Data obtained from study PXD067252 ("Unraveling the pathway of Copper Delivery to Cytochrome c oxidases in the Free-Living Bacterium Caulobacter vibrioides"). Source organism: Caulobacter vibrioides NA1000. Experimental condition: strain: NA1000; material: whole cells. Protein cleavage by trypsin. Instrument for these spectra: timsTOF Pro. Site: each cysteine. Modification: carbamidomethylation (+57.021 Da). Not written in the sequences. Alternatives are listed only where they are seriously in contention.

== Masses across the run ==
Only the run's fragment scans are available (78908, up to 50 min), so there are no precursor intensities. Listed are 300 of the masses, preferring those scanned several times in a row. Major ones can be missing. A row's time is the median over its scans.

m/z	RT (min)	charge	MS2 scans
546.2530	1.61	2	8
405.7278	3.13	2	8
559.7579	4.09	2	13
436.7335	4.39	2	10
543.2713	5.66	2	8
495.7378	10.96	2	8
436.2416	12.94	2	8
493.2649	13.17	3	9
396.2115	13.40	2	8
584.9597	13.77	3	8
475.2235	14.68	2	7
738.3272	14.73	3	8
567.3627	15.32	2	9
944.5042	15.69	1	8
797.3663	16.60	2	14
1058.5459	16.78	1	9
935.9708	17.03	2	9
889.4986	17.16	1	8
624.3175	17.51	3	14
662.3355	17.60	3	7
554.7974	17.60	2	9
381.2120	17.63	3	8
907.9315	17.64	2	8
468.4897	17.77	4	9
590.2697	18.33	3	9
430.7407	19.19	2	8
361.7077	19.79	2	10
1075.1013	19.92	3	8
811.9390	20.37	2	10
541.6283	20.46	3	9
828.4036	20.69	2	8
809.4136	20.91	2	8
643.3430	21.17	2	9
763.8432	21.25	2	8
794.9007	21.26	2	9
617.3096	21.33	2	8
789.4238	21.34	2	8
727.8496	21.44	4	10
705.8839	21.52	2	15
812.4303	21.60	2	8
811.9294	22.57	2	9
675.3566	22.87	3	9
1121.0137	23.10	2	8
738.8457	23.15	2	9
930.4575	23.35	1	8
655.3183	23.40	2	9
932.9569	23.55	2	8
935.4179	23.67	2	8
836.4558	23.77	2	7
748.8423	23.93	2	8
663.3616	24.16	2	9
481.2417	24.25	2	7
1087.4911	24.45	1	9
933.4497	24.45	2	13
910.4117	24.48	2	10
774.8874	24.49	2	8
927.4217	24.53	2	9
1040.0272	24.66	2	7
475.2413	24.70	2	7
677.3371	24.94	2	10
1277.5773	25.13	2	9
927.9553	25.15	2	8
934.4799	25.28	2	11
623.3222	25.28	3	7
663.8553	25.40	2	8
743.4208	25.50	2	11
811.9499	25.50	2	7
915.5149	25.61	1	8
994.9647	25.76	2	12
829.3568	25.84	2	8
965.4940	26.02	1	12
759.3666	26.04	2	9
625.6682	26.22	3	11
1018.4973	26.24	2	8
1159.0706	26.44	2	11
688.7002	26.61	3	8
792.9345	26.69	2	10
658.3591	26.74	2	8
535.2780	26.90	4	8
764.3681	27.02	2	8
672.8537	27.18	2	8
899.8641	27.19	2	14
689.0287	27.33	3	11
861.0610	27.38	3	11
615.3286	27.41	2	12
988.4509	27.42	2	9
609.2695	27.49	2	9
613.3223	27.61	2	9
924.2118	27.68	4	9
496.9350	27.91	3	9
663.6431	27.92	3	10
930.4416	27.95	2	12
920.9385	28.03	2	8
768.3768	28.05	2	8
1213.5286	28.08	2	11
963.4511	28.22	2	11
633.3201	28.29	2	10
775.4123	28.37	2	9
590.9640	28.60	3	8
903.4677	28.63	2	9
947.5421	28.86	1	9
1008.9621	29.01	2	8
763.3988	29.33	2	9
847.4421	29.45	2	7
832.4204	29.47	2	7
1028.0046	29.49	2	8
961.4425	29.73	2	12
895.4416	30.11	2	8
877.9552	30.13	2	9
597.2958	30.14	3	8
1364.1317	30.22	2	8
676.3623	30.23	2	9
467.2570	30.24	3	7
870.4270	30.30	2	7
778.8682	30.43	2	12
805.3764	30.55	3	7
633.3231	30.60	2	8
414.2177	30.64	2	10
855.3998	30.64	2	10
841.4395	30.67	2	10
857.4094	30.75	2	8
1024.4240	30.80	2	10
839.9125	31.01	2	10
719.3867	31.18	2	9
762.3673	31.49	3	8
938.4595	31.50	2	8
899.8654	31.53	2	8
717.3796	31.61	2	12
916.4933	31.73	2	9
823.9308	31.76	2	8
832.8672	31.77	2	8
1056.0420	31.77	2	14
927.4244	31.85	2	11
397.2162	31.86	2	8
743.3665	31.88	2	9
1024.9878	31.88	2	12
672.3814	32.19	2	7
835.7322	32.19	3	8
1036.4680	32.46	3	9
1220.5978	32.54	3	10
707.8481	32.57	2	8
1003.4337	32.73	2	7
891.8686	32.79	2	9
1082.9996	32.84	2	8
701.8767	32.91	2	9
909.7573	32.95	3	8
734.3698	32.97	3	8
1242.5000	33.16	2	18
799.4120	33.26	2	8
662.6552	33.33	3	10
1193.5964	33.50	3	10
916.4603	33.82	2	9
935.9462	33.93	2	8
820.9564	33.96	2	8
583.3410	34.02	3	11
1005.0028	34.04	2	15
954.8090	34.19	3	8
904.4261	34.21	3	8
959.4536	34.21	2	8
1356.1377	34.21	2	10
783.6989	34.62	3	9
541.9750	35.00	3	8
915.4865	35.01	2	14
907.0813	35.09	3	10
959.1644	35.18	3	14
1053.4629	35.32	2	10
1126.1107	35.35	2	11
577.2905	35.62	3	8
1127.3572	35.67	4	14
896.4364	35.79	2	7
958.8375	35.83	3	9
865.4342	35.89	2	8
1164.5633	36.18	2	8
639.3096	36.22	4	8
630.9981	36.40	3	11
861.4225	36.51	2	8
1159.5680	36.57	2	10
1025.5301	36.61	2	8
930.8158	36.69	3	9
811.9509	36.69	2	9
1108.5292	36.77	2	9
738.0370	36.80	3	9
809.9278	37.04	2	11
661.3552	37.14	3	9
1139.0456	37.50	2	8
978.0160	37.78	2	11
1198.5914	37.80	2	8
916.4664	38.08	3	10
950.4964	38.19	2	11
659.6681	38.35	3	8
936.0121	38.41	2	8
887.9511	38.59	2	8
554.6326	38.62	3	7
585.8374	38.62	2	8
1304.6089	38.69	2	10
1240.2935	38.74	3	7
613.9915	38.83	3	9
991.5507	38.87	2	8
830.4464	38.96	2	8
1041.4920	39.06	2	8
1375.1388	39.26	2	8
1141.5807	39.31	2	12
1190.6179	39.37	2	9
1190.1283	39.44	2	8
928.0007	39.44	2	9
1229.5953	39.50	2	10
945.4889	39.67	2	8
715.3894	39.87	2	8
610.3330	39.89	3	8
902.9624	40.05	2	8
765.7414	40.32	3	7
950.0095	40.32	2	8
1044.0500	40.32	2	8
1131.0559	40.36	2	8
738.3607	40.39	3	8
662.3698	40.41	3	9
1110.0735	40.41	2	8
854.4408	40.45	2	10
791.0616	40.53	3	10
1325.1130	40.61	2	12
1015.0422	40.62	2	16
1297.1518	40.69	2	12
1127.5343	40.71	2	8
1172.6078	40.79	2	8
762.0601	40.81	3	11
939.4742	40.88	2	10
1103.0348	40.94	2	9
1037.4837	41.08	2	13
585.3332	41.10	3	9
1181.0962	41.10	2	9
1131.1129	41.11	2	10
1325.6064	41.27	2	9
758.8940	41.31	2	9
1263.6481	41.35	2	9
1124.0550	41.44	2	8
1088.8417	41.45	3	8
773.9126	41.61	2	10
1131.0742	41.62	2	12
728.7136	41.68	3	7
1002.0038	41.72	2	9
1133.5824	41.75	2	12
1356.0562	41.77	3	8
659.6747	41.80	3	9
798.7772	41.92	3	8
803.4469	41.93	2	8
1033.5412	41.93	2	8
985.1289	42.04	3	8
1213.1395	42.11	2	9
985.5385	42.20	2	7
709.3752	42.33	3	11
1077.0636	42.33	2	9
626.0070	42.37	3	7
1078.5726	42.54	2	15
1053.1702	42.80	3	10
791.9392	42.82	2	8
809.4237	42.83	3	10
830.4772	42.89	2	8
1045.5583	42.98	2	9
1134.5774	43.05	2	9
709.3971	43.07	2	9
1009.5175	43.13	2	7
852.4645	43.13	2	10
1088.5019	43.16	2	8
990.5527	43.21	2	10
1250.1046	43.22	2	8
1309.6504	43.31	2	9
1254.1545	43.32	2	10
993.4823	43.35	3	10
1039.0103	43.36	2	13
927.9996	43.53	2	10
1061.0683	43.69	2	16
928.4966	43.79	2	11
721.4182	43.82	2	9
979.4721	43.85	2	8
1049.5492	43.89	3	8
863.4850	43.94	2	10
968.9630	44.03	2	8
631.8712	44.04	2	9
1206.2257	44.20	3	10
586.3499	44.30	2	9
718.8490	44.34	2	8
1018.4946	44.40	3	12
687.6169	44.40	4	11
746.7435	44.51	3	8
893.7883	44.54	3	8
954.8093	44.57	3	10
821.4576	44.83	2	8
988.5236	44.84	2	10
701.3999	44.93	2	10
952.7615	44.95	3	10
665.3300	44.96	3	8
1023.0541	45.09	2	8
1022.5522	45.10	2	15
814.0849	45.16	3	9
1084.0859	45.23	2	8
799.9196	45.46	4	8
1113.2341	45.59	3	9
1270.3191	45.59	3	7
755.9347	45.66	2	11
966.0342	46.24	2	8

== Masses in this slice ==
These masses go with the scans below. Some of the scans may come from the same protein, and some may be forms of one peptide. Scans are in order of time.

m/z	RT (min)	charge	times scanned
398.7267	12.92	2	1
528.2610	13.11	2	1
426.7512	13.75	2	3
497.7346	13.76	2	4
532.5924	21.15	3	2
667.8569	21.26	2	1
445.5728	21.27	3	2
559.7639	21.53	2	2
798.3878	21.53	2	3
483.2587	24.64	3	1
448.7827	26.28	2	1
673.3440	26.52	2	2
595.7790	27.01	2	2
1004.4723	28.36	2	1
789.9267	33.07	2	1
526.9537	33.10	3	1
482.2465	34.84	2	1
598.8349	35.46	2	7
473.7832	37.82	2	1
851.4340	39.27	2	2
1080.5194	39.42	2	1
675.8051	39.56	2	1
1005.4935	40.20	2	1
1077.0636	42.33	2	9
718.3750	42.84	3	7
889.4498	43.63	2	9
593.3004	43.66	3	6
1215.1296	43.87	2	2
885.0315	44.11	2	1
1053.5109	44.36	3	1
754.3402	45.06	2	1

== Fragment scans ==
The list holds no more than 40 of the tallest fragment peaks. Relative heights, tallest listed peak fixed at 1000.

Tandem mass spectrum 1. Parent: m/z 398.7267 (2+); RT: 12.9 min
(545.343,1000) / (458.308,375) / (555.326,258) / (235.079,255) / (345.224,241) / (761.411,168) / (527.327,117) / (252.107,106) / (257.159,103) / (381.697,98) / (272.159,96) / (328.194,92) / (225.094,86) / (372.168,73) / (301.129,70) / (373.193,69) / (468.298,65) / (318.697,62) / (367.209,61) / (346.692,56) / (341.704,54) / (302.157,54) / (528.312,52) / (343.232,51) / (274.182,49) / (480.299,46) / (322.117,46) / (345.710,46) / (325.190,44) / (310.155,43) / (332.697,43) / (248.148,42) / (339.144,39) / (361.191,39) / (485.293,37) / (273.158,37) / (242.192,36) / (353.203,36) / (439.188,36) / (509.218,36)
Best match: NHSIAVR
Chance of being right: 99%
Protein: Flagellar motor switch protein FliM (fliM, B8GXB5)
Ion assignments: 274.182 is y2; 345.224 is y3; 458.308 is y4; 545.343 is y5; 341.704 is y6++; 252.107 is b2; 339.144 is b3; 257.159 is y2-NH3; 328.194 is y3-NH3; 527.327 is y5-H2O; 528.312 is y5-NH3; 332.697 is y6-H2O++; 235.079 is b2-NH3; 322.117 is b3-NH3; 272.159 is int(SIA)

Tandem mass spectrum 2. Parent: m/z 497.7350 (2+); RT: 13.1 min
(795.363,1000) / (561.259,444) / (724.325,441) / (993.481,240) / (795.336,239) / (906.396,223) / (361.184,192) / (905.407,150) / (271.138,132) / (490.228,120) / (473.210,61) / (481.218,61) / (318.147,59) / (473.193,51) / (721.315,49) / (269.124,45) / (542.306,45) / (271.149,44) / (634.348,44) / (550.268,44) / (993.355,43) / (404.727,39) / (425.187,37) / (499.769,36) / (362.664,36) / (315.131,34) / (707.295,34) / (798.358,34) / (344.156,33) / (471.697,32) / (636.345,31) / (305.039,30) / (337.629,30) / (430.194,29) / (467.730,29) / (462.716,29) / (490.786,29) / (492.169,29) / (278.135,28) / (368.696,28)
Best match: AQAYAEGER
Chance of being right: 99%
Protein: Protein FlbE (flbE, Q04953)
Ion assignments: 361.184 is y3; 490.228 is y4; 561.259 is y5; 724.325 is y6; 362.664 is y6++; 795.363 is y7; 271.138 is b3; 344.156 is y3-NH3; 473.193 is y4-NH3; 707.295 is y6-NH3; 905.407 is y8-H2O; 906.396 is y8-NH3

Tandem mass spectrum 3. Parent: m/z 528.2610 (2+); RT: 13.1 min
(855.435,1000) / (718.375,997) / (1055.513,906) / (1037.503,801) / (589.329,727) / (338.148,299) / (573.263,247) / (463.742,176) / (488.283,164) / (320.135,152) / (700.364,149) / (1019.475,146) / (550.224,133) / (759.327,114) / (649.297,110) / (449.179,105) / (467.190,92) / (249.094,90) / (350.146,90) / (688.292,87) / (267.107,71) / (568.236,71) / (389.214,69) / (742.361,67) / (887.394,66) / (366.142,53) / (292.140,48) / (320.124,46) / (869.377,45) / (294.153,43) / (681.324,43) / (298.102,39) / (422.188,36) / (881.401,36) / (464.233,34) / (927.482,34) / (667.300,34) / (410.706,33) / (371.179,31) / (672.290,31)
Best match: EAHETVVDR
Chance of being right: 99%
Protein: DUF2336 domain-containing protein (CCNA_02720, A0A0H3CBC6)
Ion assignments: 389.214 is y3; 488.283 is y4; 589.329 is y5; 718.375 is y6; 855.435 is y7; 463.742 is y8++; 338.148 is b3; 467.190 is b4; 568.236 is b5; 667.300 is b6; 881.401 is b8; 700.364 is y6-H2O; 320.135 is b3-H2O; 449.179 is b4-H2O; 550.224 is b5-H2O; 649.297 is b6-H2O; 1055.513 is precursor; 267.107 is int(HE)

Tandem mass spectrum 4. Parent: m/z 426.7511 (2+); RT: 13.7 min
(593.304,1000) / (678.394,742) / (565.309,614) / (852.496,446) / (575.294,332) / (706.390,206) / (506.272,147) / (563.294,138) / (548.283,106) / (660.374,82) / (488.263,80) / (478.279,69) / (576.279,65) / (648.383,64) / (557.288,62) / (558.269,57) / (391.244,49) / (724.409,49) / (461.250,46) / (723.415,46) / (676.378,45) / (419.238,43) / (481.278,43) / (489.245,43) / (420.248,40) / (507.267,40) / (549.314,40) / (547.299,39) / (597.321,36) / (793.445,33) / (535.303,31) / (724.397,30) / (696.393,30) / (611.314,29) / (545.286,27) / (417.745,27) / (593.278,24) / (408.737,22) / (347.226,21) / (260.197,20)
Best match: RVYSSIK
Chance of being right: 99%
Protein: Small ribosomal subunit protein uS8 (rpsH, B8H4E8)
Ion assignments: 260.197 is y2; 347.226 is y3; 597.321 is y5; 696.393 is y6; 419.238 is b3; 506.272 is b4; 593.304 is b5; 706.390 is b6; 488.263 is b4-H2O; 489.245 is b4-NH3; 575.294 is b5-H2O; 576.279 is b5-NH3; 391.244 is a3; 478.279 is a4; 565.309 is a5; 678.394 is a6; 417.745 is precursor-H2O++; 852.496 is precursor

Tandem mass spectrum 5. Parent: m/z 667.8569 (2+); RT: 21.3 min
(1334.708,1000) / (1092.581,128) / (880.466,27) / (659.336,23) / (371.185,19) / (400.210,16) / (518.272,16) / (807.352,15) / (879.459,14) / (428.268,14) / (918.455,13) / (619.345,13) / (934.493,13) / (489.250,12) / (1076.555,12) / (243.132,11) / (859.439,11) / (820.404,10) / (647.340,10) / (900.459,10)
Best match: IEGRPYTTIER
Chance of being right: 90%
Protein: Flagellar motor switch protein FliM (fliM, B8GXB5)
Ion assignments: 619.345 is y5; 879.459 is y7; 1092.581 is y9; 243.132 is b2; 918.455 is b8; 400.210 is b7-H2O++; 900.459 is b8-H2O; 659.336 is precursor-NH3++; 1334.708 is precursor

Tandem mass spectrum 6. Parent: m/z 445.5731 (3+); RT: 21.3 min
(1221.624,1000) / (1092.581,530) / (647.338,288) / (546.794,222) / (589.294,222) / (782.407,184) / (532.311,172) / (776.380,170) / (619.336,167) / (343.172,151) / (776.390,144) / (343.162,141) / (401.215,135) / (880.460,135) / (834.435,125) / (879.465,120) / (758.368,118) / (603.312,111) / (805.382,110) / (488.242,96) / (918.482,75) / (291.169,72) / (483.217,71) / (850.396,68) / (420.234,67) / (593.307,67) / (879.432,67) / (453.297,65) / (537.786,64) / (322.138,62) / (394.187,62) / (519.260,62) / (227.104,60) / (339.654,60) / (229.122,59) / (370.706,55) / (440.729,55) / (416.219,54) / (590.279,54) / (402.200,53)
Same neutral mass as scan 5, at another charge and at about the same time. Shared peaks include scan 5's y5, y7 and y9.
Best match: IEGRPYTTIER
Chance of being right: 99%
Protein: Flagellar motor switch protein FliM (fliM, B8GXB5)
Ion assignments: 619.336 is y5; 782.407 is y6; 879.465 is y7; 1092.581 is y9; 546.794 is y9++; 1221.624 is y10; 918.482 is b8; 537.786 is y9-H2O++; 343.172 is int(EGR)

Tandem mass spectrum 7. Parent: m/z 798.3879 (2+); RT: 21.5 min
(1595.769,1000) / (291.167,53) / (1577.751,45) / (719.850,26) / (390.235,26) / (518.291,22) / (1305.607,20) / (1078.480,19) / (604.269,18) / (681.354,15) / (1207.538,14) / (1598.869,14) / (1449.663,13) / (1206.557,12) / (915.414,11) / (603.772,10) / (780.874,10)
Best match: SAGVDDDRVYQVSGK
Chance of being right: 90%
Protein: Chemotaxis motB protein (CCNA_01644, A0A0H3C8L1)
Ion assignments: 291.167 is y3; 390.235 is y4; 518.291 is y5; 681.354 is y6; 915.414 is b9; 1078.480 is b10; 603.772 is b11++; 1305.607 is b12; 1449.663 is b14; 1595.769 is precursor

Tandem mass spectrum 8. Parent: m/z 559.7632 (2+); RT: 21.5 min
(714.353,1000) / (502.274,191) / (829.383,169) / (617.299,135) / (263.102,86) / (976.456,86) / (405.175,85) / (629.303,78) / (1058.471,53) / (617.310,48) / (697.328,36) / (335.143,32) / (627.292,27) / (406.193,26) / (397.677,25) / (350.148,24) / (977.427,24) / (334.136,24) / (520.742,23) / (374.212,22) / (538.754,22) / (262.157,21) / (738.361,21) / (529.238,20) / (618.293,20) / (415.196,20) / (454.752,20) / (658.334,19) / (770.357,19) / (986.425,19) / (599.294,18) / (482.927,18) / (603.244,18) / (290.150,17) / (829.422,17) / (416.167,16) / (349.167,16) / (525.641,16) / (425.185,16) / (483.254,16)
Best match: AAFDPDGAAQR
Chance of being right: 99%
Protein: Protein FlbE (flbE, Q04953)
Ion assignments: 374.212 is y3; 502.274 is y5; 617.299 is y6; 714.353 is y7; 829.383 is y8; 415.196 is y8++; 976.456 is y9; 290.150 is b3; 405.175 is b4; 599.294 is y6-H2O; 697.328 is y7-NH3; 349.167 is y7-NH3++; 406.193 is y8-H2O++; 262.157 is a3; 263.102 is int(FD)

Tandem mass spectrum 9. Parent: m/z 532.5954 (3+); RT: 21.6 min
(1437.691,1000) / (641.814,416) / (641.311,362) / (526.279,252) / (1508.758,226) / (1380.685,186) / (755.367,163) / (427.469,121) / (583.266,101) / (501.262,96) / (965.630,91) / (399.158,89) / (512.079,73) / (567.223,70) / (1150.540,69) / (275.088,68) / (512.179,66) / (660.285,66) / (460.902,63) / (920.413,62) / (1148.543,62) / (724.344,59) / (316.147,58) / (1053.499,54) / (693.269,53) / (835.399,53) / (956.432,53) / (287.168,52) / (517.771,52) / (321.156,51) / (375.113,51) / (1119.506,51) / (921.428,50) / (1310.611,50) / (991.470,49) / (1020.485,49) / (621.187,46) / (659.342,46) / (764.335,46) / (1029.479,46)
Best match: SAGVDDDRVYQVSGK
Chance of being right: 90%
Protein: Chemotaxis motB protein (CCNA_01644, A0A0H3C8L1)
Ion assignments: 526.279 is y9++; 641.311 is y11++; 1380.685 is y12; 460.902 is y12+++; 1437.691 is y13; 1508.758 is y14; 501.262 is y5-NH3; 517.771 is y9-NH3++; 641.814 is y11++ isotope

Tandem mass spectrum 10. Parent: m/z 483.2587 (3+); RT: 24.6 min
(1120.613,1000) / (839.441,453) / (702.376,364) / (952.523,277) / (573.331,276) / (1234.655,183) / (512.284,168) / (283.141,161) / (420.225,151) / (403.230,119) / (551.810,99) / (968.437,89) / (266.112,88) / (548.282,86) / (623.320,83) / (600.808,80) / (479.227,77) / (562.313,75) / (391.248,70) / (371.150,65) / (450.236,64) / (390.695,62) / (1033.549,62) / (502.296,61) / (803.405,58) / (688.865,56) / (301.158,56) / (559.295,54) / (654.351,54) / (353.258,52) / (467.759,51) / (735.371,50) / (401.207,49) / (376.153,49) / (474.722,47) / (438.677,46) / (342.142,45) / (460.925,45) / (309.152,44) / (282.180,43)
Best match: AAANPALHEAVIDR
Chance of being right: 99%
Protein: DUF2336 domain-containing protein (CCNA_02720, A0A0H3CBC6)
Ion assignments: 403.230 is y3; 502.296 is y4; 573.331 is y5; 702.376 is y6; 839.441 is y7; 420.225 is y7++; 952.523 is y8; 512.284 is y9++; 1120.613 is y10; 1234.655 is y11; 688.865 is y13++; 467.759 is y8-H2O++; 551.810 is y10-H2O++; 479.227 is b6-NH3; 282.180 is int(PAL); 283.141 is int(ANP); 548.282 is int(PALHE)

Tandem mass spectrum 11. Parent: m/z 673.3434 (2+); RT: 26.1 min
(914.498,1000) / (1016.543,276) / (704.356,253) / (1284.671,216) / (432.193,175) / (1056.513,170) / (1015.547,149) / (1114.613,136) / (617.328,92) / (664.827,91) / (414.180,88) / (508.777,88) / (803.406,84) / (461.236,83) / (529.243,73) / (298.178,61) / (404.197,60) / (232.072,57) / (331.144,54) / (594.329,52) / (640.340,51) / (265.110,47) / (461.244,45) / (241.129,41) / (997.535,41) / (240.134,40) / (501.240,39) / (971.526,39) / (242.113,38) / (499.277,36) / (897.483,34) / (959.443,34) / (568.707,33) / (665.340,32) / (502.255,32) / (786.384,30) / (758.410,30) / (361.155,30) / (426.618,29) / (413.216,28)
Best match: ACVTPISGVGEQK
Chance of being right: 99%
Protein: Membrane-bound aldehyde dehydrogenase iron-sulfur protein (CCNA_02353, A0A0H3CAF9)
Ion assignments: 461.236 is y4; 617.328 is y6; 704.356 is y7; 914.498 is y9; 1015.547 is y10; 1114.613 is y11; 232.072 is b2; 331.144 is b3; 432.193 is b4; 529.243 is b5; 786.384 is b8; 997.535 is y10-H2O; 499.277 is y10-H2O++; 414.180 is b4-H2O; 404.197 is a4; 664.827 is precursor-NH3++; 298.178 is int(VTP); 361.155 is int(CVT)

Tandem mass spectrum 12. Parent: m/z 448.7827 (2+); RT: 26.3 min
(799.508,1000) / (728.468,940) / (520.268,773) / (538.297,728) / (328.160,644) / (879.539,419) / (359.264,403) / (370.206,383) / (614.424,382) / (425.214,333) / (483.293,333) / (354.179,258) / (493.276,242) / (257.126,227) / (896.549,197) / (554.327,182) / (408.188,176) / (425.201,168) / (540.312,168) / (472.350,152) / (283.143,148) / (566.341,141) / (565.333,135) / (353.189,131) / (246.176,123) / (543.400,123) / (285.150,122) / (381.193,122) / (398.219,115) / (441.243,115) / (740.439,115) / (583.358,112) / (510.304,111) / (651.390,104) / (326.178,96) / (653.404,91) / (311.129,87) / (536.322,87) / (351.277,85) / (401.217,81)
Best match: PANAAILVK
Chance of being right: 99%
Protein: Flagellar motor switch protein FliM (fliM, B8GXB5)
Ion assignments: 246.176 is y2; 359.264 is y3; 472.350 is y4; 614.424 is y6; 728.468 is y7; 799.508 is y8; 283.143 is b3; 354.179 is b4; 425.214 is b5; 538.297 is b6; 651.390 is b7; 408.188 is b5-NH3; 510.304 is a6; 257.126 is int(ANA); 328.160 is int(ANAA); 370.206 is int(NAAI)

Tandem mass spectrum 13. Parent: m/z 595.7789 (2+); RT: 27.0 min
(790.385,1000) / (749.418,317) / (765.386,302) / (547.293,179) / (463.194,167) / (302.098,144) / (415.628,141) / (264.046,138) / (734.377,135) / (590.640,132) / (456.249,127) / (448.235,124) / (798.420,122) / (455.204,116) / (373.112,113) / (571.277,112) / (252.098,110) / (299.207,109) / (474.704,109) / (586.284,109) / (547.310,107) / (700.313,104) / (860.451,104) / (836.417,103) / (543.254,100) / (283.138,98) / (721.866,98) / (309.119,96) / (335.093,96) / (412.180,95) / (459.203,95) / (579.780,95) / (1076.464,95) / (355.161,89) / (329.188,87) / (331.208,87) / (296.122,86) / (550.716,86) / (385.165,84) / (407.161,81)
Best match: DAN[+0.9840]VGGEVLCR
Chance of being right: 65%
Protein: Small ribosomal subunit protein uS8 (rpsH, B8H4E8), if the peptide is right
Ion assignments: 448.235 is y3; 547.310 is y4; 790.385 is y7; 302.098 is b3

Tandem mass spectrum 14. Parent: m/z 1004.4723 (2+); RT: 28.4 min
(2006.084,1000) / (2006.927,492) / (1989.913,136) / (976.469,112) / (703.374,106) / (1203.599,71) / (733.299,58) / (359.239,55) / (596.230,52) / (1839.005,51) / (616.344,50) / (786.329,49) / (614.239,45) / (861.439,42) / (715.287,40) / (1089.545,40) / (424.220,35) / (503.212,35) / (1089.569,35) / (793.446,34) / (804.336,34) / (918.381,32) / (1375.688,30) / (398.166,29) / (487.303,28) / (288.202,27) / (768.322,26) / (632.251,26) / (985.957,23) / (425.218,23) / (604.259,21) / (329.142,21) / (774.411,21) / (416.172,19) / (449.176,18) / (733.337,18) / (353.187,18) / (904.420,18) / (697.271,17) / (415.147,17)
Best match: EAQSSETANLDSASEQALR isolated at M+1
Chance of being right: 90%
Protein: Chemotaxis motB protein (CCNA_01644, A0A0H3C8L1)
Ion assignments: 288.202 is y2; 359.239 is y3; 487.303 is y4; 616.344 is y5; 703.374 is y6; 774.411 is y7; 861.439 is y8; 976.469 is y9; 1089.545 is y10; 1203.599 is y11; 1375.688 is y13; 329.142 is b3; 416.172 is b4; 503.212 is b5; 632.251 is b6; 733.299 is b7; 804.336 is b8; 918.381 is b9; 398.166 is b4-H2O; 614.239 is b6-H2O; 715.287 is b7-H2O; 786.329 is b8-H2O; 604.259 is a6; 2006.927 is precursor

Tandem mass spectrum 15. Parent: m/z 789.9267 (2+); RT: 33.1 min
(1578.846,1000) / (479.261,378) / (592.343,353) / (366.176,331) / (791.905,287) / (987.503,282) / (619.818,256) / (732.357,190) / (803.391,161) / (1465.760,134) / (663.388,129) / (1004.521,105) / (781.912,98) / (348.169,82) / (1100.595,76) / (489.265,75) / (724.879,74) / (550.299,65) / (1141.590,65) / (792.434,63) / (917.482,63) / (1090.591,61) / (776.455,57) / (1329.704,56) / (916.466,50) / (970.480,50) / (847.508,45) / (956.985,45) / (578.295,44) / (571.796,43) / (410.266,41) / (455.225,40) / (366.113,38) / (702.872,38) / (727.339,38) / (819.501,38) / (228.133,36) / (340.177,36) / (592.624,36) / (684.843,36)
Best match: IHDLIALANEPSSAK
Chance of being right: 99%
Protein: DUF2336 domain-containing protein (CCNA_02720, A0A0H3CBC6)
Ion assignments: 489.265 is y5; 732.357 is y7; 803.391 is y8; 916.466 is y9; 987.503 is y10; 1100.595 is y11; 1465.760 is y14; 366.176 is b3; 479.261 is b4; 592.343 is b5; 663.388 is b6; 776.455 is b7; 847.508 is b8; 1090.591 is b10; 970.480 is y10-NH3; 724.879 is y14-NH3++; 348.169 is b3-H2O; 1578.846 is precursor

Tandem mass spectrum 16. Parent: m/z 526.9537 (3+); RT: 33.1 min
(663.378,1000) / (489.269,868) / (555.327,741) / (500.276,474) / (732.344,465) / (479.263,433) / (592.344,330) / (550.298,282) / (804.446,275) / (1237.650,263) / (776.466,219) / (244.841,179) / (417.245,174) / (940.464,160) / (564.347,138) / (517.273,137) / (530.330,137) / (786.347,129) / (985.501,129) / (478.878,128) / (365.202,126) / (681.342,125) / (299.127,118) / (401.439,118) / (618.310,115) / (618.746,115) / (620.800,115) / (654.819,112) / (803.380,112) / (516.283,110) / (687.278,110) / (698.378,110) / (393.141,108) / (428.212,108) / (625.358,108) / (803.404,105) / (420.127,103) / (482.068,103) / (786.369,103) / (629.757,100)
Same neutral mass as scan 15, at another charge and at about the same time. Recurring here: that scan's b4, b5, b6, b7, y5, y7 and y8.
Best match: IHDLIALANEPSSAK
Chance of being right: 99%
Protein: DUF2336 domain-containing protein (CCNA_02720, A0A0H3CBC6)
Ion assignments: 489.269 is y5; 618.310 is y6; 732.344 is y7; 803.380 is y8; 479.263 is b4; 592.344 is b5; 663.378 is b6; 776.466 is b7; 786.369 is y8-NH3; 564.347 is a5; 428.212 is int(LANE)

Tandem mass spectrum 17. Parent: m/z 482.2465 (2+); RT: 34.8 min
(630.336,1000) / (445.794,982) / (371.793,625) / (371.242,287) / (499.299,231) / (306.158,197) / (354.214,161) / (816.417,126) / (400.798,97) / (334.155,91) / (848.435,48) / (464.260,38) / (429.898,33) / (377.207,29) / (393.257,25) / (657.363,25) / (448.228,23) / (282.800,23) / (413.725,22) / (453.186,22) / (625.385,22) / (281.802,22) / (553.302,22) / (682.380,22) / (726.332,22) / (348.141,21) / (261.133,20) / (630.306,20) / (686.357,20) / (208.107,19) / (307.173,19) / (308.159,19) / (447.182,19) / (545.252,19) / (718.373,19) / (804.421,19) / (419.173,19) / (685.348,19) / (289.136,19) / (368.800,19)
Best match: FWMQPVR
Chance of being right: 99%
Protein: DUF1491 domain-containing protein (CCNA_01118, A0A0H3C766)
Ion assignments: 371.242 is y3; 499.299 is y4; 630.336 is y5; 816.417 is y6; 334.155 is b2; 354.214 is y3-NH3; 447.182 is b3-H2O; 306.158 is a2

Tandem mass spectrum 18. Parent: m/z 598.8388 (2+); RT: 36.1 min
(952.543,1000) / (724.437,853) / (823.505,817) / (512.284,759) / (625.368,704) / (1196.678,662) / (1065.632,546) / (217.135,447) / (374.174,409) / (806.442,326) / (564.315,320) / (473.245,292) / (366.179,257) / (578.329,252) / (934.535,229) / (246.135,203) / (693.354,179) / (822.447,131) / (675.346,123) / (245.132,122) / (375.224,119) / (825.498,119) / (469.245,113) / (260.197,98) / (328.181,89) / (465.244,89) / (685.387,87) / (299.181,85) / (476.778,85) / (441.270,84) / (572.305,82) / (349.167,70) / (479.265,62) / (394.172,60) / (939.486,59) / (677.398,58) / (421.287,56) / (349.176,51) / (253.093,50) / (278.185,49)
Best match: MIEVVLHDLK
Chance of being right: 99%
Protein: Flagellar motor switch protein FliM (fliM, B8GXB5)
Ion assignments: 260.197 is y2; 375.224 is y3; 512.284 is y4; 625.368 is y5; 724.437 is y6; 823.505 is y7; 952.543 is y8; 476.778 is y8++; 1065.632 is y9; 245.132 is b2; 374.174 is b3; 473.245 is b4; 469.245 is b8++; 934.535 is y8-H2O; 217.135 is a2; 1196.678 is precursor; 253.093 is int(HD); 366.179 is int(LHD); 441.270 is int(IEVV); 465.244 is int(VLHD); 479.265 is int(LHDL)

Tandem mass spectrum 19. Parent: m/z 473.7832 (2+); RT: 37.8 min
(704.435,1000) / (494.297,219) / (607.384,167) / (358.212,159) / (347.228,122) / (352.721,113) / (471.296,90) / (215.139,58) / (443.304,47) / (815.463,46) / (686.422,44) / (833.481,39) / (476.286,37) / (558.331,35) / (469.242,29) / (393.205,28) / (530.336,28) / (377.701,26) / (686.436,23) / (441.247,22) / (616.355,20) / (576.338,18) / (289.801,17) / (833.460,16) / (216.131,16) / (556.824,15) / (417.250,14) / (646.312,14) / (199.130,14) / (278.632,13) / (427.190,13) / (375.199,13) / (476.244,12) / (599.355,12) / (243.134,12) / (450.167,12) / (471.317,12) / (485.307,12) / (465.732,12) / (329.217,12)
Best match: LEPLFLSK
Chance of being right: 99%
Protein: Glucosyltransferase (CCNA_00501, A0A0H3C602)
Ion assignments: 347.228 is y3; 494.297 is y4; 607.384 is y5; 704.435 is y6; 352.721 is y6++; 833.481 is y7; 417.250 is y7++; 243.134 is b2; 216.131 is y2-H2O; 329.217 is y3-H2O; 476.286 is y4-H2O; 686.422 is y6-H2O; 815.463 is y7-H2O; 215.139 is a2; 358.212 is int(PLF); 471.296 is int(PLFL); 558.331 is int(PLFLS)

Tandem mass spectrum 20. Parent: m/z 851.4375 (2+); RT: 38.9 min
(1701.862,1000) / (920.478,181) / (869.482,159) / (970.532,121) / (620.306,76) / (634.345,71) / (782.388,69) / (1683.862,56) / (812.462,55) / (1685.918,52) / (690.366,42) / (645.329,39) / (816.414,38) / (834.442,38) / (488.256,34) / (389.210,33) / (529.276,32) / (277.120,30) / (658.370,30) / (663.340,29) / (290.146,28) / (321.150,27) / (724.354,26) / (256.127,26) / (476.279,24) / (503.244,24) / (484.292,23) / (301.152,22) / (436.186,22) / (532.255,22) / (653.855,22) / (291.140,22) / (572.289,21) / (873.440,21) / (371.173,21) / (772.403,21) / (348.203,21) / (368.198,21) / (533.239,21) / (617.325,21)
Best match: SAFEPLHPVSFSLDR
Chance of being right: 90%
Protein: Flagellar motor switch protein FliM (fliM, B8GXB5)
Ion assignments: 290.146 is y2; 724.354 is y6; 920.478 is y8; 529.276 is y9++; 634.345 is y11++; 772.403 is y13++; 645.329 is b6; 782.388 is b7; 620.306 is y5-NH3; 1701.862 is precursor; 348.203 is int(PLH)
Probable co-eluting peptide: ASAVAGYLTGPGGVLVDR/2 at m/z 851.96, with 812.462 is y8; 834.442 is b9; 869.482 is y9; 970.532 is y10

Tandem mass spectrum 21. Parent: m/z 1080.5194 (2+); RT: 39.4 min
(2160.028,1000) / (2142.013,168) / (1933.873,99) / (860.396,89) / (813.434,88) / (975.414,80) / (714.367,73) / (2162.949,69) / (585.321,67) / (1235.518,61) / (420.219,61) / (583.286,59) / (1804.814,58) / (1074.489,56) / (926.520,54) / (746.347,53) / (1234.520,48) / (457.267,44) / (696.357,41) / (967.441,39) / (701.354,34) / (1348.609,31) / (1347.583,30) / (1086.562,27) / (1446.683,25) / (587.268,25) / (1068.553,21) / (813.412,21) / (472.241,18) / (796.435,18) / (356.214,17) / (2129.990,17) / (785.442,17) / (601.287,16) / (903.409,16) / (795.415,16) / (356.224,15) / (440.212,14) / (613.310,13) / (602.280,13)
Best match: LLETGAEVLCVDNYYTGSR
Chance of being right: 99%
Protein: dTDP-glucose 4,6-dehydratase (CCNA_01204, A0A0H3C7D3)
Ion assignments: 420.219 is y4; 583.286 is y5; 746.347 is y6; 860.396 is y7; 975.414 is y8; 1074.489 is y9; 1234.520 is y10; 1347.583 is y11; 1446.683 is y12; 1804.814 is y16; 1933.873 is y17; 967.441 is y17++; 356.214 is b3; 457.267 is b4; 585.321 is b6; 714.367 is b7; 813.434 is b8; 926.520 is b9; 1086.562 is b10; 696.357 is b7-H2O; 795.415 is b8-H2O; 1068.553 is b10-H2O; 785.442 is a8; 2160.028 is precursor; 1235.518 is y10 isotope

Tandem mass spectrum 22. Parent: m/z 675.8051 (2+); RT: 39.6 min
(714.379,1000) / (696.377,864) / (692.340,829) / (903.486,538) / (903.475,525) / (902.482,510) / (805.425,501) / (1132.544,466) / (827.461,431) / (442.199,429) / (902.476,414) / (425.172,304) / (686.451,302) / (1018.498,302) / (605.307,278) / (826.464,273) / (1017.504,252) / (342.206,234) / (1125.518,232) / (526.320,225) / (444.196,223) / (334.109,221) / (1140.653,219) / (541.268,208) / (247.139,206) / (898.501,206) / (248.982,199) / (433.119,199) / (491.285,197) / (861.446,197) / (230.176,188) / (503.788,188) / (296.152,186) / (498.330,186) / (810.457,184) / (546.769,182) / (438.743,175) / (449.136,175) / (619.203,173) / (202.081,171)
Best match: SMN[+0.9840]DPLSDMIAR
Chance of being right: 99%
Protein: Small ribosomal subunit protein uS8 (rpsH, B8H4E8)
Ion assignments: 605.307 is y5; 692.340 is y6; 805.425 is y7; 902.476 is y8; 1017.504 is y9; 1132.544 is y10; 334.109 is b3; 449.136 is b4

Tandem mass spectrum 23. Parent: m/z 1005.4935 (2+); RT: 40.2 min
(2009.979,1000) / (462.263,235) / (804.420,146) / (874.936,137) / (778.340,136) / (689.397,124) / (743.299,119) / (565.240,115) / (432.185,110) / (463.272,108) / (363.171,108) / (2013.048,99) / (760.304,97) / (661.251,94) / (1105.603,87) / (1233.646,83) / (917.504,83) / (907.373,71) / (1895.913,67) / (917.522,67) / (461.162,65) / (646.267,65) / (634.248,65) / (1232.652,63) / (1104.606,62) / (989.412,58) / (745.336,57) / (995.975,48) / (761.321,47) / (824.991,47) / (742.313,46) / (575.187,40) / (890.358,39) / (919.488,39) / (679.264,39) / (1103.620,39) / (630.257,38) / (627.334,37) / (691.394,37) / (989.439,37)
Best match: NFTSDNVEVSLDNISSIR
Chance of being right: 99%
Protein: Flagellar motor switch protein FliM (fliM, B8GXB5)
Ion assignments: 462.263 is y4; 689.397 is y6; 804.420 is y7; 917.504 is y8; 1103.620 is y10; 1232.652 is y11; 874.936 is y16++; 1895.913 is y17; 363.171 is b3; 679.264 is b6; 778.340 is b7; 907.373 is b8; 432.185 is b4-H2O; 661.251 is b6-H2O; 761.321 is b7-NH3; 890.358 is b8-NH3; 989.412 is b9-NH3; 2009.979 is precursor; 1233.646 is y11 isotope

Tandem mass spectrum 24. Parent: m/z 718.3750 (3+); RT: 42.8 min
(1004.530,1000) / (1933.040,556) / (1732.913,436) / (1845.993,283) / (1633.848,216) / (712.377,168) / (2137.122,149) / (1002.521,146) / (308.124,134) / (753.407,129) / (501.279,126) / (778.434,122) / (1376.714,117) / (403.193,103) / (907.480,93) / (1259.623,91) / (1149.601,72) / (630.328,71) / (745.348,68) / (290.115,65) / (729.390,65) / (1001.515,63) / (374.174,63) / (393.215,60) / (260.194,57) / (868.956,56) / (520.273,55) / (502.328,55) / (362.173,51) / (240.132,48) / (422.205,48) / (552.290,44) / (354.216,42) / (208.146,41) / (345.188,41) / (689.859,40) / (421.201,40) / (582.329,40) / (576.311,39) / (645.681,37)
Best match: GYSLVEKPGAFPEFEIELK
Chance of being right: 99%
Protein: Small ribosomal subunit protein uS8 (rpsH, B8H4E8)
Ion assignments: 260.194 is y2; 502.328 is y4; 778.434 is y6; 907.480 is y7; 1004.530 is y8; 576.311 is y9++; 1376.714 is y12; 1633.848 is y14; 1732.913 is y15; 1845.993 is y16; 1933.040 is y17; 308.124 is b3; 421.201 is b4; 520.273 is b5; 1002.521 is b10; 1149.601 is b11; 290.115 is b3-H2O; 403.193 is b4-H2O; 393.215 is a4; 712.377 is precursor-H2O+++; 354.216 is int(KPGA); 374.174 is int(FPE)

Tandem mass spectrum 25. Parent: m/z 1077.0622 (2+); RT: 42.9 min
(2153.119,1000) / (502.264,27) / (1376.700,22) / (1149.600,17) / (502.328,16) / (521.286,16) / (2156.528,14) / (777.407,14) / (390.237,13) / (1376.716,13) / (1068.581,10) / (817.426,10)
Same neutral mass as scan 24, at another charge and at about the same time. Shared peaks include scan 24's b11, y4 and y12.
Best match: GYSLVEKPGAFPEFEIELK
Chance of being right: 60%
Protein: Small ribosomal subunit protein uS8 (rpsH, B8H4E8), if the peptide is right
Ion assignments: 502.328 is y4; 1376.716 is y12; 817.426 is y14++; 777.407 is b7; 1149.600 is b11; 502.264 is b5-H2O; 2153.119 is precursor

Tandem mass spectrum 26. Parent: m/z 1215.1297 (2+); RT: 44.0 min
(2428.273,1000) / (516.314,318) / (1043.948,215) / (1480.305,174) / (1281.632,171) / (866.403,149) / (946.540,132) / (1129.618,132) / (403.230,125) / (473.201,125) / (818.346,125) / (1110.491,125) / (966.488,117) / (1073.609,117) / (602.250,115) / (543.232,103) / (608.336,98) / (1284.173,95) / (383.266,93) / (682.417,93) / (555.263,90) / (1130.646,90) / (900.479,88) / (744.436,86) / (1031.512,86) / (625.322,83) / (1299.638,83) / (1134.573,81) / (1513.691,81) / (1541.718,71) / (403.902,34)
Best match: unknown
Some peaks fit a peptide that may have been co-isolated: AIVVDGAEVESASAGQTVEVLLDR/2 at m/z 1214.63, with 383.266 is b4; 403.230 is y3; 516.314 is y4; 1129.618 is y10; 1299.638 is b14

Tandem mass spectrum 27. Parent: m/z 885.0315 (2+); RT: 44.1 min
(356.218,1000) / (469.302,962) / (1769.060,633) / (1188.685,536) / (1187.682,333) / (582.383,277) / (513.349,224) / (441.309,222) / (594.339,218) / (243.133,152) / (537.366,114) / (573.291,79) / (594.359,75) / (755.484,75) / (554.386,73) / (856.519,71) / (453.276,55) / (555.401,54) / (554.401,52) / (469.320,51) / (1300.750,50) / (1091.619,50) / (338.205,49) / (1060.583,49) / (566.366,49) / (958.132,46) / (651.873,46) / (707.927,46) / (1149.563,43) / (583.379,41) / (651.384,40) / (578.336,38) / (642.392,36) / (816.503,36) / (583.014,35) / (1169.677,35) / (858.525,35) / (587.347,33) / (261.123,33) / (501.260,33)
Best match: IELLLPYATLEPIRK
Chance of being right: 99%
Protein: Flagellar motor switch protein FliM (fliM, B8GXB5)
Ion assignments: 513.349 is y4; 642.392 is y5; 755.484 is y6; 856.519 is y7; 1187.682 is y10; 594.339 is y10++; 1300.750 is y11; 243.133 is b2; 356.218 is b3; 469.302 is b4; 582.383 is b5; 1169.677 is y10-H2O; 338.205 is b3-H2O; 441.309 is a4; 554.386 is a5; 1769.060 is precursor; 261.123 is int(PY)

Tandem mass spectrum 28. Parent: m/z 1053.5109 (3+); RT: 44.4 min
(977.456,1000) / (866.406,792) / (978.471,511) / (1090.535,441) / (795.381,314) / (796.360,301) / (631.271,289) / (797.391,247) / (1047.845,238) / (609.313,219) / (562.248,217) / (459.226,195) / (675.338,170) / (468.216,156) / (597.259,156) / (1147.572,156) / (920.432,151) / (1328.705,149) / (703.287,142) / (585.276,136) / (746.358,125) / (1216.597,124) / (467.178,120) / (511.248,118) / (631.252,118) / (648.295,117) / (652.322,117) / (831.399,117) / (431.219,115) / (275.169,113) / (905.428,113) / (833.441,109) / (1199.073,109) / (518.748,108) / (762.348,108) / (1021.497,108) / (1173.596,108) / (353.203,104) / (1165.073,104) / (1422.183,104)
Best match: QGIADYFAPASISSTTSGSGGILGGTSLGDDGAK
Chance of being right: 90%
Protein: Chemotaxis motB protein (CCNA_01644, A0A0H3C8L1)
Ion assignments: 275.169 is y3; 562.248 is y6; 675.338 is y7; 762.348 is y8; 920.432 is y10; 977.456 is y11; 1090.535 is y12; 648.295 is b6; 795.381 is b7; 866.406 is b8; 1173.596 is y27-H2O++; 1422.183 is y31-NH3++; 468.216 is b5-NH3; 631.271 is b6-NH3; 1216.597 is b12-H2O; 1047.845 is precursor-NH3+++

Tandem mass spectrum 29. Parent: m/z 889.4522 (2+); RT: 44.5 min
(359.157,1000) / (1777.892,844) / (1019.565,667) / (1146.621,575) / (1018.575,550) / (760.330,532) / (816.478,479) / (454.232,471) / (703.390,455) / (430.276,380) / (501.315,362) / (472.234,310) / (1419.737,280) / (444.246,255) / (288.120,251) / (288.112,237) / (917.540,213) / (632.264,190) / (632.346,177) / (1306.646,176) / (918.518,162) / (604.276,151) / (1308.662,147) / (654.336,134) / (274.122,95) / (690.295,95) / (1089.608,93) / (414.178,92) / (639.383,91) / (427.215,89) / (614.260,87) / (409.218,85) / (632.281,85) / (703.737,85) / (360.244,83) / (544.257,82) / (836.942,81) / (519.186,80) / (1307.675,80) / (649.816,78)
Best match: TDAALCGATTLAMAALAR
Chance of being right: 99%
Protein: Glucosyltransferase (CCNA_00501, A0A0H3C602)
Ion assignments: 430.276 is y4; 501.315 is y5; 632.346 is y6; 703.390 is y7; 816.478 is y8; 917.540 is y9; 1018.575 is y10; 1089.608 is y11; 1146.621 is y12; 1306.646 is y13; 1419.737 is y14; 288.120 is b3; 359.157 is b4; 472.234 is b5; 632.264 is b6; 760.330 is b8; 454.232 is b5-H2O; 614.260 is b6-H2O; 444.246 is a5; 604.276 is a6; 1777.892 is precursor; 274.122 is int(LC)

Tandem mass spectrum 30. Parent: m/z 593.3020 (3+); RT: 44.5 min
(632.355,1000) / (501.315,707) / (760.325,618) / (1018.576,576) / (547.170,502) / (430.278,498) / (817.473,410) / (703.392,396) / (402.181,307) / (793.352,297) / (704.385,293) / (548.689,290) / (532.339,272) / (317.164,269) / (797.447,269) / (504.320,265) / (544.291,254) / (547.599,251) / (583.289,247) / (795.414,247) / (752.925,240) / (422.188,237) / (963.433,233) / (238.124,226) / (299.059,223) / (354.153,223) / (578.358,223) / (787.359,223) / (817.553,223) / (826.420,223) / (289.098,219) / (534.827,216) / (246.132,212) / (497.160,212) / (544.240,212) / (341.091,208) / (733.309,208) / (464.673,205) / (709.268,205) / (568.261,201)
The same neutral mass as scan 29, in a different charge state and at about the same time. Recurring here: scan 29's b8, y4, y5, y6, y7 and y10.
Best match: TDAALCGATTLAMAALAR
Chance of being right: 90%
Protein: Glucosyltransferase (CCNA_00501, A0A0H3C602)
Ion assignments: 430.278 is y4; 501.315 is y5; 632.355 is y6; 703.392 is y7; 1018.576 is y10; 760.325 is b8; 289.098 is int(CGA); 402.181 is int(ALCG)

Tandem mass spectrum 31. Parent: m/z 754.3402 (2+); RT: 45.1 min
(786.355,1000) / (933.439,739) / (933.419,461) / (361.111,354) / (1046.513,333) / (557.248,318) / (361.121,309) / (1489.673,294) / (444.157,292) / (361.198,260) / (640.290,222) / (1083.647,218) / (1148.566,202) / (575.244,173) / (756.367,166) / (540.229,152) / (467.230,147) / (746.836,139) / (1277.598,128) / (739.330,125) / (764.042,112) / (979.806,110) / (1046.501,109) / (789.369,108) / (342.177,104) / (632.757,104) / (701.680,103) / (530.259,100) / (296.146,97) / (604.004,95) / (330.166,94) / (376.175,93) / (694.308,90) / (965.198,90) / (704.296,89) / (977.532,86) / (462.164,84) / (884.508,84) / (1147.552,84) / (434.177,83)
Best match: CAETLFFDYWR
Chance of being right: 99%
Protein: dTDP-glucose 4,6-dehydratase (CCNA_01204, A0A0H3C7D3)
Ion assignments: 361.198 is y2; 786.355 is y5; 933.419 is y6; 1046.513 is y7; 1147.552 is y8; 361.121 is b3; 462.164 is b4; 575.244 is b5; 444.157 is b4-H2O; 557.248 is b5-H2O; 704.296 is b6-H2O

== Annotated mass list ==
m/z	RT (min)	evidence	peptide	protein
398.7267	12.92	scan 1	NHSIAVR	fliM
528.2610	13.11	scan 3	EAHETVVDR	DUF2336 domain-containing protein (A0A0H3CBC6)
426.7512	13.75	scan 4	RVYSSIK	rpsH
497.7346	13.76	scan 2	AQAYAEGER	flbE
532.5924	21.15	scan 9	SAGVDDDRVYQVSGK	Chemotaxis motB protein (A0A0H3C8L1)
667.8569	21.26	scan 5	IEGRPYTTIER	fliM
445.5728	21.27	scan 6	IEGRPYTTIER	fliM
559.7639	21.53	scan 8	AAFDPDGAAQR	flbE
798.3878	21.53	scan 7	SAGVDDDRVYQVSGK	Chemotaxis motB protein (A0A0H3C8L1)
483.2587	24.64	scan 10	AAANPALHEAVIDR	DUF2336 domain-containing protein (A0A0H3CBC6)
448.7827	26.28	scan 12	PANAAILVK	fliM
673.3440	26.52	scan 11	ACVTPISGVGEQK	Membrane-bound aldehyde dehydrogenase iron-sulfur protein (A0A0H3CAF9)
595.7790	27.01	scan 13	DAN[+0.9840]VGGEVLCR (uncertain)	rpsH, if the peptide is right
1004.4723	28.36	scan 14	EAQSSETANLDSASEQALR isolated at M+1	Chemotaxis motB protein (A0A0H3C8L1)
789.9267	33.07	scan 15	IHDLIALANEPSSAK	DUF2336 domain-containing protein (A0A0H3CBC6)
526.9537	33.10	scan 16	IHDLIALANEPSSAK	DUF2336 domain-containing protein (A0A0H3CBC6)
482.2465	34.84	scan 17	FWMQPVR	DUF1491 domain-containing protein (A0A0H3C766)
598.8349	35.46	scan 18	MIEVVLHDLK	fliM
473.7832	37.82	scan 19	LEPLFLSK	Glucosyltransferase (A0A0H3C602)
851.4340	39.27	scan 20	SAFEPLHPVSFSLDR	fliM
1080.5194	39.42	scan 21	LLETGAEVLCVDNYYTGSR	dTDP-glucose 4,6-dehydratase (A0A0H3C7D3)
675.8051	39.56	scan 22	SMN[+0.9840]DPLSDMIAR	rpsH
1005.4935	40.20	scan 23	NFTSDNVEVSLDNISSIR	fliM
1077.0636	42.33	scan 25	GYSLVEKPGAFPEFEIELK (uncertain)	rpsH, if the peptide is right
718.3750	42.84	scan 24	GYSLVEKPGAFPEFEIELK	rpsH
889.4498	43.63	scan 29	TDAALCGATTLAMAALAR	Glucosyltransferase (A0A0H3C602)
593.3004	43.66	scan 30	TDAALCGATTLAMAALAR	Glucosyltransferase (A0A0H3C602)
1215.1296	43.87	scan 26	unassigned	-
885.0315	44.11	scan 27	IELLLPYATLEPIRK	fliM
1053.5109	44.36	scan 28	QGIADYFAPASISSTTSGSGGILGGTSLGDDGAK	Chemotaxis motB protein (A0A0H3C8L1)
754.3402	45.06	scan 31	CAETLFFDYWR	dTDP-glucose 4,6-dehydratase (A0A0H3C7D3)

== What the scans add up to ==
- Scans 1, 5, 6, 12, 18, 20, 23 and 27: 7 peptides of Flagellar motor switch protein FliM (fliM, B8GXB5). These scans cover residues 110-127, 181-191, 197-221, 234-242, 254-268 and 351-357 of its 374 residues.
- Scans 2 and 8: 2 peptides of Protein FlbE (flbE, Q04953). These scans cover residues 42-50 and 181-191 of its 212 residues.
- Scans 3, 10, 15 and 16: 3 peptides of DUF2336 domain-containing protein (CCNA_02720, A0A0H3CBC6). These scans cover residues 5-19 and 157-179 of its 362 residues.
- Scans 4, 22 and 24: 3 peptides of Small ribosomal subunit protein uS8 (rpsH, B8H4E8). These scans cover residues 2-13, 48-66 and 86-92 of its 132 residues. Scans 13 and 25 may belong here too.
- Scans 7, 9, 14 and 28: 3 peptides of Chemotaxis motB protein (CCNA_01644, A0A0H3C8L1). These scans cover residues 57-90, 111-129 and 250-264 of its 298 residues.
- Scans 19, 29 and 30: 2 peptides of Glucosyltransferase (CCNA_00501, A0A0H3C602). These scans cover residues 147-164 and 440-447 of its 559 residues.
- Scans 21 and 31: 2 peptides of dTDP-glucose 4,6-dehydratase (CCNA_01204, A0A0H3C7D3). These scans cover residues 23-41 and 152-162 of its 315 residues.